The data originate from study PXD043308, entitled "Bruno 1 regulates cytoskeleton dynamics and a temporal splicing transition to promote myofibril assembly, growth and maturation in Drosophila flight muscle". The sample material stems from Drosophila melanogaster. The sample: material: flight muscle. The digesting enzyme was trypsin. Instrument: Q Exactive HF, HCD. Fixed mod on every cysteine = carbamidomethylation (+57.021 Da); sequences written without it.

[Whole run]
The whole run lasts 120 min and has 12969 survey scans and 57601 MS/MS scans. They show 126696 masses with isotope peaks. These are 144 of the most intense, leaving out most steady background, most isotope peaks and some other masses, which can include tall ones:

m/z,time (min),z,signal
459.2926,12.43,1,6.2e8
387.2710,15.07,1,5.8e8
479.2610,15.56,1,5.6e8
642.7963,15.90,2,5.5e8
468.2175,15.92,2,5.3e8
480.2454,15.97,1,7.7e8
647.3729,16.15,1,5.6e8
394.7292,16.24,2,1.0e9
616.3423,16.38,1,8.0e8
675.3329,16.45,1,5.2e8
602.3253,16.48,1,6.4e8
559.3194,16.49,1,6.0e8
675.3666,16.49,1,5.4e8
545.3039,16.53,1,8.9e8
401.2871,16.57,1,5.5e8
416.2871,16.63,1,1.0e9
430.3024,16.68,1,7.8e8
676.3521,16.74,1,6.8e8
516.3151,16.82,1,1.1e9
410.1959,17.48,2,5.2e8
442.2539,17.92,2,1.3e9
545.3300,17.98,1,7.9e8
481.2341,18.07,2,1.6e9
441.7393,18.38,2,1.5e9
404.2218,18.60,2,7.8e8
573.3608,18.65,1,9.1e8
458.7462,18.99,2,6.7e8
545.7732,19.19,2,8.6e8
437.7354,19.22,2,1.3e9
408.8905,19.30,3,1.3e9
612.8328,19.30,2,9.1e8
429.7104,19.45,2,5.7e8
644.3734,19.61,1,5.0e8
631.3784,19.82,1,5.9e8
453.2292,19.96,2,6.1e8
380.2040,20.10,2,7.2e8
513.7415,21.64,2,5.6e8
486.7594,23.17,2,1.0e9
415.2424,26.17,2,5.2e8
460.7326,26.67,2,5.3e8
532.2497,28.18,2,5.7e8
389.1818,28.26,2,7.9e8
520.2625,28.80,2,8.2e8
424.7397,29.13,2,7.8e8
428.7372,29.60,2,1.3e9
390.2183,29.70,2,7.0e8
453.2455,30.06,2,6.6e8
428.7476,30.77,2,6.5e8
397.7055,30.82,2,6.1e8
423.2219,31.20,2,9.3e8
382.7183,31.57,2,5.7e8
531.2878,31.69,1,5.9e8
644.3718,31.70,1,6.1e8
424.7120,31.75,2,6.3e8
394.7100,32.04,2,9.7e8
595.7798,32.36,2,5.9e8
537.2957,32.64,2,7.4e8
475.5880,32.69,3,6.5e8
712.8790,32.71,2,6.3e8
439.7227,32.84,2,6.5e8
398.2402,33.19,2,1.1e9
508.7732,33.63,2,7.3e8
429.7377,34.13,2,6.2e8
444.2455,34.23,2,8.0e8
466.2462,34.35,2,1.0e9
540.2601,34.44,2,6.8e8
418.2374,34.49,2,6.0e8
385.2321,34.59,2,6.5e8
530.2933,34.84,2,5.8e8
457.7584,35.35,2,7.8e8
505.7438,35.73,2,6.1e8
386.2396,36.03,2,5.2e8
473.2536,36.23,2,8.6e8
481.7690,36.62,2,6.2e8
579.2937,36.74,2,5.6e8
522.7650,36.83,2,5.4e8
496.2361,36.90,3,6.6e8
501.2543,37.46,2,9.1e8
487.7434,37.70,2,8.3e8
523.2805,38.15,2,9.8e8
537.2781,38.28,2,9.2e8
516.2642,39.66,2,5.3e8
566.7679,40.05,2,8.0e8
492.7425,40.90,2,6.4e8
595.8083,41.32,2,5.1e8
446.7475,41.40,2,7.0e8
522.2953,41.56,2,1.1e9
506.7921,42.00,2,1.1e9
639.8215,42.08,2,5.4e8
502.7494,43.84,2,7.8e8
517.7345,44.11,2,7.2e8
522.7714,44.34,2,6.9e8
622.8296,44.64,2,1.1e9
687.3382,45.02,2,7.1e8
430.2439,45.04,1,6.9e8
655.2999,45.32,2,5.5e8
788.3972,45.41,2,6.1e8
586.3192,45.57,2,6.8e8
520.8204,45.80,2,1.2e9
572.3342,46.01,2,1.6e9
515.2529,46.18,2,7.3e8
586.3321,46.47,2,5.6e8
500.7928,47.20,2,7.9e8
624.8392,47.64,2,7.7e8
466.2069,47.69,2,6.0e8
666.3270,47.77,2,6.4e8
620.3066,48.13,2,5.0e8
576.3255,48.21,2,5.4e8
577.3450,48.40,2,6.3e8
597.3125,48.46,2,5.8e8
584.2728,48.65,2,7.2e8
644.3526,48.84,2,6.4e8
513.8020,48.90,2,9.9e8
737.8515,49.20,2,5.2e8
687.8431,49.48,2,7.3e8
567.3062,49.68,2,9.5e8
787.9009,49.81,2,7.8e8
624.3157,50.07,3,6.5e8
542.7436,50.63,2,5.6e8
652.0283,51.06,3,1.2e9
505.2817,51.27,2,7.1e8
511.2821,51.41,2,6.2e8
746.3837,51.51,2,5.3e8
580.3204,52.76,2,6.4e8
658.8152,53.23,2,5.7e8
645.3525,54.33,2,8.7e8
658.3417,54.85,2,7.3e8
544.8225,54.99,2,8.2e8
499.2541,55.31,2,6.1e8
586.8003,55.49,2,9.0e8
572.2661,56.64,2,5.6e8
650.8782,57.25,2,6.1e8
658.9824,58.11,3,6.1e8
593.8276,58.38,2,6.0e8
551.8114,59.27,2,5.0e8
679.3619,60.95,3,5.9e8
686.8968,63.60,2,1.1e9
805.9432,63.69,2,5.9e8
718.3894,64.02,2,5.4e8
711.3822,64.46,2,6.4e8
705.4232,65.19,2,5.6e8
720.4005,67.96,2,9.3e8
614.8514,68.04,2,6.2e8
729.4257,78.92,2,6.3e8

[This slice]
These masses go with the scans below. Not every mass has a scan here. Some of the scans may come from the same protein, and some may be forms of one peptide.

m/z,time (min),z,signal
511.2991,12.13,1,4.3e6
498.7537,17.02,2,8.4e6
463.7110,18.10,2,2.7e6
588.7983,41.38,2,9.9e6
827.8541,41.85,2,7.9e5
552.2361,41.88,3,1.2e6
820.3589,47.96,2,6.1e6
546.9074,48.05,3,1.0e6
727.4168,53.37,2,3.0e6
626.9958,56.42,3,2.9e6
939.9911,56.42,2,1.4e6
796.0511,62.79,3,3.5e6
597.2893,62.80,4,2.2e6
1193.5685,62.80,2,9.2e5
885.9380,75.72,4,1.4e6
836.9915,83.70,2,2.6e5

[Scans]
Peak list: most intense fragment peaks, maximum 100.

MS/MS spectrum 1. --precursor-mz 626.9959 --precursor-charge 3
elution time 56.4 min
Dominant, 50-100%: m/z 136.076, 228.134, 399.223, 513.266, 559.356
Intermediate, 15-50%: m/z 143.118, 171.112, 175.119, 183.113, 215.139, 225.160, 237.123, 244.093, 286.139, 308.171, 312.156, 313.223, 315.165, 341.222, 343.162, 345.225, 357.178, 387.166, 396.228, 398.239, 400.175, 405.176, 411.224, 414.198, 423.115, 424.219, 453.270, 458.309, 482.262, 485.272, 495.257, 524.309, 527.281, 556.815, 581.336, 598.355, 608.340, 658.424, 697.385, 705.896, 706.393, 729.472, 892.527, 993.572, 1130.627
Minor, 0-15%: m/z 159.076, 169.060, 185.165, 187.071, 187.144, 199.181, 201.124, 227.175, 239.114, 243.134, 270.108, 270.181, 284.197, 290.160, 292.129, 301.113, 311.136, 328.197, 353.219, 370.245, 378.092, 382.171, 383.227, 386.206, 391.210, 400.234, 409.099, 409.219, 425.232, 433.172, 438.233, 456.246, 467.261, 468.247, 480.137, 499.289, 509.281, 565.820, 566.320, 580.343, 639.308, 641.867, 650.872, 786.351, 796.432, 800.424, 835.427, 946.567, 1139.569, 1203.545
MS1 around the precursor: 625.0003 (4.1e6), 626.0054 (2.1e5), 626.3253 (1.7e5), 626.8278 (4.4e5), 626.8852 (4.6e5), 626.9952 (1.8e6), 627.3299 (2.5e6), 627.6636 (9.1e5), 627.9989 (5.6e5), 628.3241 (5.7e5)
First choice: EGTYQGLHTYAVTIGLR - 99%
Matched peaks: 136.076 is Y immonium; 559.356 is y5; 993.572 is y9; 892.527 is y8; 706.393 is y13-NH3++; 658.424 is y6; 345.225 is y3; 556.815 is y10-H2O++; 458.309 is y4; 175.119 is y1; 705.896 is y13-H2O++; 308.171 is int. GLH; 1130.627 is y10; 169.060 is b2-H2O; 187.071 is b2; 650.872 is y12++; 641.867 is y12-H2O++; 796.432 is y14++; 1203.545 is b11-H2O; 566.320 is y10++ M+1; 565.820 is y10++; 409.219 is int. GLHT; 159.076 is a2; 284.197 is int. IGL; 270.108 is b3-H2O; 433.172 is b4-H2O; 328.197 is y3-NH3

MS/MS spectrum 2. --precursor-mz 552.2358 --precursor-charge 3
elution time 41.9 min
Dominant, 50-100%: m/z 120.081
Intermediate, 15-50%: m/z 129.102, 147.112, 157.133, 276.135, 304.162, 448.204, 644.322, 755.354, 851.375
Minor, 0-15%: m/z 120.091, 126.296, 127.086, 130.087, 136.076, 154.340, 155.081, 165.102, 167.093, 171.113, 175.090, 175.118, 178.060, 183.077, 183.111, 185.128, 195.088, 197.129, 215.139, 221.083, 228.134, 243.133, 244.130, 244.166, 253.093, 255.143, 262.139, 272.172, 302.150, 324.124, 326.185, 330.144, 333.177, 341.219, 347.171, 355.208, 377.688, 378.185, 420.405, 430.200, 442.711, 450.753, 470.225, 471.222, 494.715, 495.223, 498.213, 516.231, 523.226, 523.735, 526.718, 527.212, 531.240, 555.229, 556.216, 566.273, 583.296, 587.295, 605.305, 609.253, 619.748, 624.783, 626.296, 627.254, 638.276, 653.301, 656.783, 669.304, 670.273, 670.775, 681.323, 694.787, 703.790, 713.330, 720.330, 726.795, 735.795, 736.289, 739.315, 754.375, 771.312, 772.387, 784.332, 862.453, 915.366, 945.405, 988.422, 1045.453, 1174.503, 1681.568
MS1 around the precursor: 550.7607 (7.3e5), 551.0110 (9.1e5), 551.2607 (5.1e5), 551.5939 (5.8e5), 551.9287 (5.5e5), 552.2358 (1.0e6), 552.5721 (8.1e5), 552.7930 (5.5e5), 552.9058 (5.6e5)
First choice: IAMTEGHMDSYM[+15.9949]PR - 75% / IAMTEGHM[+15.9949]DSYMPR - 15%
Matched peaks, taking the likeliest candidate: 157.133 is a2; 851.375 is y7-CH4SO; 185.128 is b2; 915.366 is y7; 175.118 is y1; 720.330 is y6-CH4SO; 739.315 is y13-CH4SO++; 605.305 is y5-CH4SO; 526.718 is y8++; 784.332 is y6; 555.229 is y9++; 771.312 is y13++; 1045.453 is y9-CH4SO; 638.276 is y11-CH4SO++; 703.790 is y12-CH4SO++; 272.172 is y2; 669.304 is y5; 670.273 is y11++; 255.143 is y2-NH3; 136.076 is Y immonium; 619.748 is y10++; 523.226 is y9-CH4SO++; 735.795 is y12++; 726.795 is y12-H2O++; 494.715 is y8-CH4SO++; 355.208 is y3-CH4SO

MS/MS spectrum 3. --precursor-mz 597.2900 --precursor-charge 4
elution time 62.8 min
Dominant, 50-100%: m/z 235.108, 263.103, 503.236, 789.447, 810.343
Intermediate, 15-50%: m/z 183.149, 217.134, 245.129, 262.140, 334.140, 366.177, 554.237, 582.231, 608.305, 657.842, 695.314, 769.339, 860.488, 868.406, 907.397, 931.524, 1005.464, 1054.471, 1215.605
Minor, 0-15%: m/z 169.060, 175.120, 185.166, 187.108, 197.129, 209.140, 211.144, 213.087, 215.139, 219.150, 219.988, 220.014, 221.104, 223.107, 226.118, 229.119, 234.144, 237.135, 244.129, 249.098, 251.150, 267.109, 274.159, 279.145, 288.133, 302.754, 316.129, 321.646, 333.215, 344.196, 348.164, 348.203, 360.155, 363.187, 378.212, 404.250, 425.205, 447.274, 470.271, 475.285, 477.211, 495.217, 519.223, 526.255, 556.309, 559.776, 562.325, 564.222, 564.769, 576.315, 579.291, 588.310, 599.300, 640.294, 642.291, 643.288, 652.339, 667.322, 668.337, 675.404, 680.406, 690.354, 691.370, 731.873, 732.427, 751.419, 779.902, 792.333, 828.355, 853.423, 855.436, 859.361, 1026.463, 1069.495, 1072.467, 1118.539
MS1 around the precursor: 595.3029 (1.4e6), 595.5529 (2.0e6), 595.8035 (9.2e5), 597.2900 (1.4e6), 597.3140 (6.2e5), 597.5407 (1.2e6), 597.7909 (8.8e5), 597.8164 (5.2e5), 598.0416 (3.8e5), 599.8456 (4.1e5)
First choice: EGFEHLDPFVPIHVENYTDK - 99%
Matched peaks: 810.343 is b7-H2O; 503.236 is y8++; 608.305 is y10++; 868.406 is y7; 582.231 is b5-H2O; 334.140 is b3; 1005.464 is y8; 769.339 is y6; 217.134 is int. PF-CO; 245.129 is int. PF; 1215.605 is y10; 1054.471 is b9-H2O; 183.149 is int. PI-CO; 695.314 is b6-H2O; 657.842 is y11++; 907.397 is b8-H2O; 366.177 is int. HLD; 262.140 is y2; 348.203 is int. PIH; 251.150 is int. HL; 237.135 is int. HV; 363.187 is y3; 209.140 is int. HV-CO; 640.294 is y5; 344.196 is int. PFV; 495.217 is int. EHLD; 690.354 is int. PIHVEN; 559.776 is y9++; 169.060 is b2-H2O; 211.144 is int. PI; 348.164 is b6-H2O++; 1118.539 is y9; 447.274 is int. VPIH; 249.098 is int. EH-H2O; 316.129 is b3-H2O; 576.315 is int. PIHVE; 526.255 is y4; 267.109 is int. EH; 197.129 is int. VP; 779.902 is y13++; 828.355 is b7; 244.129 is y2-H2O; 360.155 is int. DPF; 229.119 is int. LD; 213.087 is int. DP; 599.300 is y10-H2O++; 1072.467 is b9
Apparently also in the isolation window: DFAAGGISAAVSK (2+), giving 234.144 is y2; 263.103 is b2; 333.215 is y3; 404.250 is y4; 475.285 is y5; 519.223 is b6; 675.404 is y7; 732.427 is y8; 789.447 is y9; 860.488 is y10; 931.524 is y11

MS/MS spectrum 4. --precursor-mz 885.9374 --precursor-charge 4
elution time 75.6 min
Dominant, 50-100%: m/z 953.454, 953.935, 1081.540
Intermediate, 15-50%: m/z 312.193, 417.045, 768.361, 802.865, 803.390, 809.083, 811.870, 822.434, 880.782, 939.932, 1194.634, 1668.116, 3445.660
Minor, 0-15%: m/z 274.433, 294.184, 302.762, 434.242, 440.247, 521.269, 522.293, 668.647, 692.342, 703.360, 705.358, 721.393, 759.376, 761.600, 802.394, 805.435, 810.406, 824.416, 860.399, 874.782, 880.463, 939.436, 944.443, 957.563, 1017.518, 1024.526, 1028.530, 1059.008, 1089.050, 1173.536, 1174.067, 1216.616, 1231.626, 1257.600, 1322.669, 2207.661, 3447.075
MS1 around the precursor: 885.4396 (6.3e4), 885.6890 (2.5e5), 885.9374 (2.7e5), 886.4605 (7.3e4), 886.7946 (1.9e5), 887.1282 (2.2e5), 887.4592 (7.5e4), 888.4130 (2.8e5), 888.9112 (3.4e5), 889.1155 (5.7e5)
First choice: STHSNHPFHLVDYSPWPLTGAIGAMTTVSGMVK picked at isotope +2 - 90%
Matched peaks: 1081.540 is y11; 953.454 is b16++; 811.870 is b14++; 1194.634 is y12; 768.361 is b13++; 802.865 is b14-H2O++; 312.193 is int. PLT; 822.434 is y8; 860.399 is b15++; 1257.600 is b11; 1322.669 is y14; 294.184 is int. PLT-H2O; 434.242 is y4; 1024.526 is y10; 944.443 is b16-H2O++; 721.393 is y7; 521.269 is y5; 703.360 is y15-H2O++

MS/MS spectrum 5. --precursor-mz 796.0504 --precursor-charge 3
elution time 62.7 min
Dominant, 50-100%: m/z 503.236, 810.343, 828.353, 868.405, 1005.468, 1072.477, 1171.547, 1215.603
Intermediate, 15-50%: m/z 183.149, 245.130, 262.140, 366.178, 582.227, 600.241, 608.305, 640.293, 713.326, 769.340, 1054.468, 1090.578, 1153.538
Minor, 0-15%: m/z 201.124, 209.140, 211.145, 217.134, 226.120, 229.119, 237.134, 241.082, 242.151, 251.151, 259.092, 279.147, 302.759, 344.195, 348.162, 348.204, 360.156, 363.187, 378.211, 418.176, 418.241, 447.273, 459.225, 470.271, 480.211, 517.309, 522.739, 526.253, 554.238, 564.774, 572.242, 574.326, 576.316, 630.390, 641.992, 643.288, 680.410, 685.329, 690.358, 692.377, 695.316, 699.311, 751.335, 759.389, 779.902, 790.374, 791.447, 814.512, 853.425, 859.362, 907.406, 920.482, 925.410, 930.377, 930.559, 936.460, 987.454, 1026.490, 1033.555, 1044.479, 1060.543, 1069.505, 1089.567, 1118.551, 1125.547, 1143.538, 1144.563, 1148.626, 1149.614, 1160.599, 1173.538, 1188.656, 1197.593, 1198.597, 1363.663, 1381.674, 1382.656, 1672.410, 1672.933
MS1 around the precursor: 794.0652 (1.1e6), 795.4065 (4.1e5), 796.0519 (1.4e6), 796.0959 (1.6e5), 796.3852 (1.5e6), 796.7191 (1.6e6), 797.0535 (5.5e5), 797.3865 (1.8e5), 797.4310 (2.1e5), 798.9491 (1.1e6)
The same neutral mass as scan 3, at another charge and at about the same time. Shared peaks include that scan's y6, y7, y8, y8++, y9, y10, y10++ and y13++.
First choice: EGFEHLDPFVPIHVENYTDK - 99%
Matched peaks: 1215.603 is y10; 503.236 is y8++; 828.353 is b7; 810.343 is b7-H2O; 1072.477 is b9; 1005.468 is y8; 868.405 is y7; 1171.547 is b10; 769.340 is y6; 608.305 is y10++; 713.326 is b6; 245.130 is int. PF; 183.149 is int. PI-CO; 1054.468 is b9-H2O; 262.140 is y2; 1153.538 is b10-H2O; 600.241 is b5; 366.178 is int. HLD; 640.293 is y5; 582.227 is b5-H2O; 348.204 is int. PIH; 360.156 is int. DPF; 237.134 is int. HV; 925.410 is b8; 779.902 is y13++; 685.329 is a6; 217.134 is int. PF-CO; 1118.551 is y9; 209.140 is int. HV-CO; 1381.674 is b12; 363.187 is y3; 695.316 is b6-H2O; 1044.479 is a9; 251.151 is int. HL; 526.253 is y4; 447.273 is int. VPIH; 459.225 is int. DPFV; 987.454 is y8-H2O; 344.195 is int. PFV; 201.124 is int. LD-CO; 907.406 is b8-H2O; 1363.663 is b12-H2O; 348.162 is b6-H2O++; 751.335 is y6-H2O; 1197.593 is y10-H2O; 211.145 is int. PI; 576.316 is int. PIHVE; 790.374 is p-NH3+++; 229.119 is int. LD; 690.358 is int. PIHVEN

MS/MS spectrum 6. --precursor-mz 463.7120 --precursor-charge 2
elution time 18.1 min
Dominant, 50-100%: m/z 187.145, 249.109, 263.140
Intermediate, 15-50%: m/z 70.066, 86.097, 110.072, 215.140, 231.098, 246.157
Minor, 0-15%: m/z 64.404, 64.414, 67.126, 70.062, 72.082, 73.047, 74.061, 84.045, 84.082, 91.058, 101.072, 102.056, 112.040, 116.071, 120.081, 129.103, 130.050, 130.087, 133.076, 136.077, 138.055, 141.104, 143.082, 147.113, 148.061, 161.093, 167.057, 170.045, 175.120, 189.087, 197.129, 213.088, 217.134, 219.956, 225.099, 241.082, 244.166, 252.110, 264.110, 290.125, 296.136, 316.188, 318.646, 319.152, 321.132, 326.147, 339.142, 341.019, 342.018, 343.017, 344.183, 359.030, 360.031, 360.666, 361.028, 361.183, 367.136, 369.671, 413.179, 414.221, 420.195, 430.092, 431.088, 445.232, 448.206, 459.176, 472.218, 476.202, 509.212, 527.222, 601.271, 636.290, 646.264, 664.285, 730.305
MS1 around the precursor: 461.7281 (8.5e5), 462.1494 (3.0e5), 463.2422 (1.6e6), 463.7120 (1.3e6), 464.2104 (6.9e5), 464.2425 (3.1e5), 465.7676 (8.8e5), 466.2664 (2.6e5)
First choice: STHSNHPF - 98%
Matched peaks: 249.109 is y4-NH3++; 263.140 is y2; 70.066 is P immonium; 110.072 is H immonium; 369.671 is y6++; 74.061 is T immonium; 339.142 is int. HSN; 476.202 is int. HSNH; 601.271 is y5; 321.132 is int. HSN-H2O; 161.093 is a2; 664.285 is b6; 636.290 is a6; 326.147 is b3; 527.222 is b5; 360.666 is y6-H2O++; 509.212 is b5-H2O; 420.195 is y7++; 189.087 is b2; 413.179 is b4; 120.081 is F immonium; 646.264 is b6-H2O

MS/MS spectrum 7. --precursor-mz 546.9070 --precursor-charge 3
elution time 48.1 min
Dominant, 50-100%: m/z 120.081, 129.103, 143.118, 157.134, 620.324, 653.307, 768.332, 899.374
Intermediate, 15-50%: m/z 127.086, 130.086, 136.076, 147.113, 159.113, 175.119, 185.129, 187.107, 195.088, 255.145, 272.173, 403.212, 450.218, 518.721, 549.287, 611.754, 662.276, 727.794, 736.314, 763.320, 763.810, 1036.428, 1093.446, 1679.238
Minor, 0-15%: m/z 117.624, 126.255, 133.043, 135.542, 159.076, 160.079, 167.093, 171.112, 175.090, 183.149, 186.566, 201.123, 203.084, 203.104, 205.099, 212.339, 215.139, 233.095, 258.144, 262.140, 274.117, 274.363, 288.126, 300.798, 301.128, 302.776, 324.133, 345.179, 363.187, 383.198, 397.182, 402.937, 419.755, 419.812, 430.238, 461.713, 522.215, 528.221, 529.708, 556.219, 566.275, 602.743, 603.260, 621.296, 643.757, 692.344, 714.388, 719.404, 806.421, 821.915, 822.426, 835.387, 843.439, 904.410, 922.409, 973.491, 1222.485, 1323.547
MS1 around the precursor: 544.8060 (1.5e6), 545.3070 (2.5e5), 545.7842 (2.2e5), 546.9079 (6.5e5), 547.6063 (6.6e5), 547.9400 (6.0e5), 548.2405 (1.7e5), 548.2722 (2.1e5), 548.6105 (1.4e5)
First choice: IAMTEGHMDSYMPR - 99%
Matched peaks: 899.374 is y7; 157.134 is a2; 768.332 is y6; 653.307 is y5; 185.129 is b2; 1093.446 is y9; 136.076 is Y immonium; 662.276 is y11++; 272.173 is y2; 175.119 is y1; 518.721 is y8++; 727.794 is y12++; 403.212 is y3; 195.088 is int. GH; 255.145 is y2-NH3; 1036.428 is y8; 763.320 is y13++; 611.754 is y10++; 175.090 is int. AM-CO; 1222.485 is y10; 1323.547 is y11; 167.093 is int. GH-CO; 602.743 is y10-H2O++; 528.221 is b10-H2O++; 203.084 is int. AM; 566.275 is y4; 233.095 is int. MT; 205.099 is int. MT-CO

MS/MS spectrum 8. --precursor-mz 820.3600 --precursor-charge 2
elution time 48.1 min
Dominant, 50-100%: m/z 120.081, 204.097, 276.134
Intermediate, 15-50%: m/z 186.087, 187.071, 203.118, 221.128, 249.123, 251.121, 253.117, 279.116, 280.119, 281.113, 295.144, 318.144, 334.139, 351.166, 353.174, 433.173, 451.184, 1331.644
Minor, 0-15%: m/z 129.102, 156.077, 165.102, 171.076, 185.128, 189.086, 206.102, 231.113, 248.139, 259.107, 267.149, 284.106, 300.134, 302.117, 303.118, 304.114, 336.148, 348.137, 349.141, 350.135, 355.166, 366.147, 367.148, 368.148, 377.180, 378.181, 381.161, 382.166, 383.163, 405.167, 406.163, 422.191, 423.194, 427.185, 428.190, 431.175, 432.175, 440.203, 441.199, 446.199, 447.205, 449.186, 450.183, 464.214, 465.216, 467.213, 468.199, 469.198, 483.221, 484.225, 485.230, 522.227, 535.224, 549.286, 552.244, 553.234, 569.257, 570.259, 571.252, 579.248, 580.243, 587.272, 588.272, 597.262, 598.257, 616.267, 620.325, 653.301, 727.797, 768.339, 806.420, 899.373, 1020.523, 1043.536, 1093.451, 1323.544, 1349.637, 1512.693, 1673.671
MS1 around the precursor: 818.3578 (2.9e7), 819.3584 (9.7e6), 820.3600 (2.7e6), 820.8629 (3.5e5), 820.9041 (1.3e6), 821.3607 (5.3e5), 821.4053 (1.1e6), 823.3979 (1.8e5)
First choice: IAMTEGHMDSYMPR picked at isotope +1 - 60% / anything else - 40%
Matched peaks: 653.301 is y5; 899.373 is y7; 1093.451 is y9; 768.339 is y6; 185.128 is b2; 1323.544 is y11; 427.185 is b8-H2O++; 727.797 is y12++

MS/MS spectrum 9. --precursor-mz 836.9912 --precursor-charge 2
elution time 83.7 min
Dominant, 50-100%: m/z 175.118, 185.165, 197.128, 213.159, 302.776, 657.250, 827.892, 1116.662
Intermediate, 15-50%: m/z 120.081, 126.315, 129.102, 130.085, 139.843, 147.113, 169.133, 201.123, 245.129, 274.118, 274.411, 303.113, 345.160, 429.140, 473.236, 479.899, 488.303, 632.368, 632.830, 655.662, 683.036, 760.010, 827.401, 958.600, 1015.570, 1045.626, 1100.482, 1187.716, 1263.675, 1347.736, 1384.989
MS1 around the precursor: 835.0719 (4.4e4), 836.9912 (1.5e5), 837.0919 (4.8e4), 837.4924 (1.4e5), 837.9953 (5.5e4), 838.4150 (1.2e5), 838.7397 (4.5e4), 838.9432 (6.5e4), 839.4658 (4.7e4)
First choice: IVLCAASPFLLDLLK - 99%
Matched peaks: 213.159 is b2; 185.165 is a2; 1116.662 is y10; 129.102 is y1-H2O; 120.081 is F immonium; 1187.716 is y11; 1045.626 is y9; 147.113 is y1; 958.600 is y8; 488.303 is y4; 345.160 is int. LCA; 303.113 is int. CAA; 1347.736 is y12; 130.085 is y1-NH3

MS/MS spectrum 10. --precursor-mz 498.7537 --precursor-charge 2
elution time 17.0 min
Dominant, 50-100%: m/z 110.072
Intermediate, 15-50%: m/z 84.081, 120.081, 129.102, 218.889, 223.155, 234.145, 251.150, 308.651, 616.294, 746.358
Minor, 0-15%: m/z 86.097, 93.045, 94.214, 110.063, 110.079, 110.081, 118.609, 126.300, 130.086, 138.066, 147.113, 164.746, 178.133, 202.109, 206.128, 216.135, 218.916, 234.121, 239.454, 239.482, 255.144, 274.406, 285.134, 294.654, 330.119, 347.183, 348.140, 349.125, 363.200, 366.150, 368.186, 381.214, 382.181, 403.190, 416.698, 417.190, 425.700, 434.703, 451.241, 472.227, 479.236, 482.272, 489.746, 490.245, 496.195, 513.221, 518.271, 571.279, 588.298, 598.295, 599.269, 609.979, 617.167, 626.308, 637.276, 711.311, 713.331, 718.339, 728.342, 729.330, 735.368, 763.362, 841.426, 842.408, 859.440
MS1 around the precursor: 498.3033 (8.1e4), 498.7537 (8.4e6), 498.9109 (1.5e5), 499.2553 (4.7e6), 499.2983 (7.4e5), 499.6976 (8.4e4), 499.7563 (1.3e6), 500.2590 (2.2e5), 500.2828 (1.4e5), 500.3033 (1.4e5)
First choice: HLNNHFSK - 99%
Matched peaks: 110.072 is H immonium; 223.155 is a2; 251.150 is b2; 120.081 is F immonium; 234.145 is y2; 616.294 is b5; 308.651 is b5++; 746.358 is y6; 129.102 is y1-H2O; 84.081 is K-NH3 immonium; 479.236 is b4; 147.113 is y1; 859.440 is y7; 381.214 is y3; 216.135 is y2-H2O; 366.150 is int. NNH; 588.298 is a5; 490.245 is p-NH3++; 425.700 is b7++; 729.330 is y6-NH3; 130.086 is y1-NH3; 489.746 is p-H2O++; 513.221 is int. NNHF; 763.362 is b6; 451.241 is a4; 347.183 is b3-H2O; 518.271 is y4; 599.269 is b5-NH3; 735.368 is a6; 417.190 is b7-NH3++; 728.342 is y6-H2O; 86.097 is L/I immonium; 285.134 is int. HF; 842.408 is y7-NH3; 416.698 is b7-H2O++; 382.181 is b6++; 363.200 is y3-H2O; 841.426 is y7-H2O

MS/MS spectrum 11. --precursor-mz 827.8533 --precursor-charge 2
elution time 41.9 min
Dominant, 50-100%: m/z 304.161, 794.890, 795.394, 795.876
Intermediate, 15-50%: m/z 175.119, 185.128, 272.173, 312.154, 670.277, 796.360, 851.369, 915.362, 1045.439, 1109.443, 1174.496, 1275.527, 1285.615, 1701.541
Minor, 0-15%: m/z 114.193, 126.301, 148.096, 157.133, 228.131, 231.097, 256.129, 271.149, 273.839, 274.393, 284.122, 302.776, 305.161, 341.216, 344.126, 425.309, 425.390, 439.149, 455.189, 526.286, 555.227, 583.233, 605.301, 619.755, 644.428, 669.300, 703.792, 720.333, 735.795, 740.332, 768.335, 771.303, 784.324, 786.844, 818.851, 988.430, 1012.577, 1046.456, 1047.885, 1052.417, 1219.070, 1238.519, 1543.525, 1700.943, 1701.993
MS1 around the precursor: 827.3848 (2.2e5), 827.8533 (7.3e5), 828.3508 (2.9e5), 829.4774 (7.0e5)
Compared with scan 7, the neutral mass is about 15.99 Da heavier. Recurring here: scan 7's b2, y1 and y2. Moved by the same mass: scan 7's y5 to 669.300, y6 to 784.324, y7 to 915.362, y8 to 1052.417, y9 to 1109.443.
First choice: IAMTEGHMDSYM[+15.9949]PR - 98%
Matched peaks: 851.369 is y7-CH4SO; 175.119 is y1; 185.128 is b2; 915.362 is y7; 1109.443 is y9; 670.277 is y11++; 272.173 is y2; 1174.496 is y10-CH4SO; 669.300 is y5; 784.324 is y6; 720.333 is y6-CH4SO; 735.795 is y12++; 703.792 is y12-CH4SO++; 157.133 is a2; 988.430 is y8-CH4SO; 1052.417 is y8; 771.303 is y13++; 740.332 is b7; 605.301 is y5-CH4SO; 818.851 is p-H2O++; 555.227 is y9++; 619.755 is y10++

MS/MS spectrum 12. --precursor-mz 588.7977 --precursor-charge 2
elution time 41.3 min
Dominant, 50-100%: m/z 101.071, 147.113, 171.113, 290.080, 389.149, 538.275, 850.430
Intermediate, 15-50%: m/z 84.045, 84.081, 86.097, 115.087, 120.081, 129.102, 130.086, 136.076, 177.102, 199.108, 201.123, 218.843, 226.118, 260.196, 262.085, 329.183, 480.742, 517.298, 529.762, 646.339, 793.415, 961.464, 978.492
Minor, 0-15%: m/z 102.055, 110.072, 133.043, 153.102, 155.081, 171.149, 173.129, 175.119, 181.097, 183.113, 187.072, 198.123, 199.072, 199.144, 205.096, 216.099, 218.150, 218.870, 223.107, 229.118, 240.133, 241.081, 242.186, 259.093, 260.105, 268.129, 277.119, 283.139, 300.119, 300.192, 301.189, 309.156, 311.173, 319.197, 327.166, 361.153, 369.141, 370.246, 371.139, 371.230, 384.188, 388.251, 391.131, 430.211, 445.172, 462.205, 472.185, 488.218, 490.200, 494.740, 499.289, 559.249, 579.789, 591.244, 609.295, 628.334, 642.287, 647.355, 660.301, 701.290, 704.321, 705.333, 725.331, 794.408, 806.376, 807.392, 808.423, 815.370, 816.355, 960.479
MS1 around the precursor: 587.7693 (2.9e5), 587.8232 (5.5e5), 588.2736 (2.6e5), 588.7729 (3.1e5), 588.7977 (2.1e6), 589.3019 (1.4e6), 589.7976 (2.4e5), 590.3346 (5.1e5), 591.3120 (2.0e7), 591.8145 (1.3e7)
First choice: TPQGFEEQLK - 99%
Matched peaks: 850.430 is y7; 538.275 is y9++; 101.071 is Q immonium; 171.113 is a2; 147.113 is y1; 129.102 is y1-H2O; 84.045 is E-H2O immonium; 961.464 is y8-NH3; 120.081 is F immonium; 86.097 is L/I immonium; 226.118 is int. PQ; 130.086 is y1-NH3; 84.081 is K-NH3 immonium; 260.196 is y2; 199.108 is b2; 480.742 is y8-H2O++; 978.492 is y8; 646.339 is y5; 529.762 is y9-NH3++; 517.298 is y4; 177.102 is int. GF-CO; 793.415 is y6; 388.251 is y3; 198.123 is int. PQ-CO; 102.055 is E immonium; 371.230 is y3-NH3; 960.479 is y8-H2O; 205.096 is int. GF; 660.301 is b6; 283.139 is int. PQG; 309.156 is b3-H2O; 579.789 is p-H2O++; 181.097 is b2-H2O; 559.249 is int. PQGFE; 259.093 is int. EE; 242.186 is y2-H2O; 384.188 is b4; 499.289 is y4-H2O; 277.119 is int. FE; 430.211 is int. PQGF; 370.246 is y3-H2O; 327.166 is b3; 628.334 is y5-H2O; 642.287 is b6-H2O; 241.081 is int. EE-H2O

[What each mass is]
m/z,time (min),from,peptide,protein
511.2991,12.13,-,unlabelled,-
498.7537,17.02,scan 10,HLNNHFSK,mt:CoIII
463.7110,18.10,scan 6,STHSNHPF,mt:CoIII
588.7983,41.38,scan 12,TPQGFEEQLK,mRpS29
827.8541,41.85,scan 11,IAMTEGHMDSYM[+15.9949]PR,mRpS29
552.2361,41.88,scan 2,IAMTEGHMDSYM[+15.9949]PR (site uncertain),mRpS29
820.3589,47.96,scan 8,IAMTEGHMDSYMPR picked at isotope +1 (uncertain),"mRpS29, if the peptide is right"
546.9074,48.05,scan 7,IAMTEGHMDSYMPR,mRpS29
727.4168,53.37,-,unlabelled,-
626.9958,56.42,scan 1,EGTYQGLHTYAVTIGLR,mt:CoIII
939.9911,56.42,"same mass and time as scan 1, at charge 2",EGTYQGLHTYAVTIGLR,mt:CoIII
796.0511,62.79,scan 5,EGFEHLDPFVPIHVENYTDK,mRpS29
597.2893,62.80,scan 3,EGFEHLDPFVPIHVENYTDK,mRpS29
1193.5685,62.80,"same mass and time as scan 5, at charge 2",EGFEHLDPFVPIHVENYTDK,mRpS29
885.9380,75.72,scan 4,STHSNHPFHLVDYSPWPLTGAIGAMTTVSGMVK picked at isotope +2,mt:CoIII
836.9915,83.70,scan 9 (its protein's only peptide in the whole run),IVLCAASPFLLDLLK,Trl (rests on one peptide)

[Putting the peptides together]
- Scans 1, 4, 6 and 10: 4 peptides of Cytochrome c oxidase subunit 3 (mt:CoIII, P00417). These scans cover residues 2-34, 65-81 and 223-230 of its 262 residues.
- Scans 2, 3, 5, 7, 11 and 12: 3 peptides of Small ribosomal subunit protein mS29 (mRpS29, Q9W253). These scans cover residues 310-323, 329-348 and 366-375 of its 392 residues. Scan 8 may belong here too.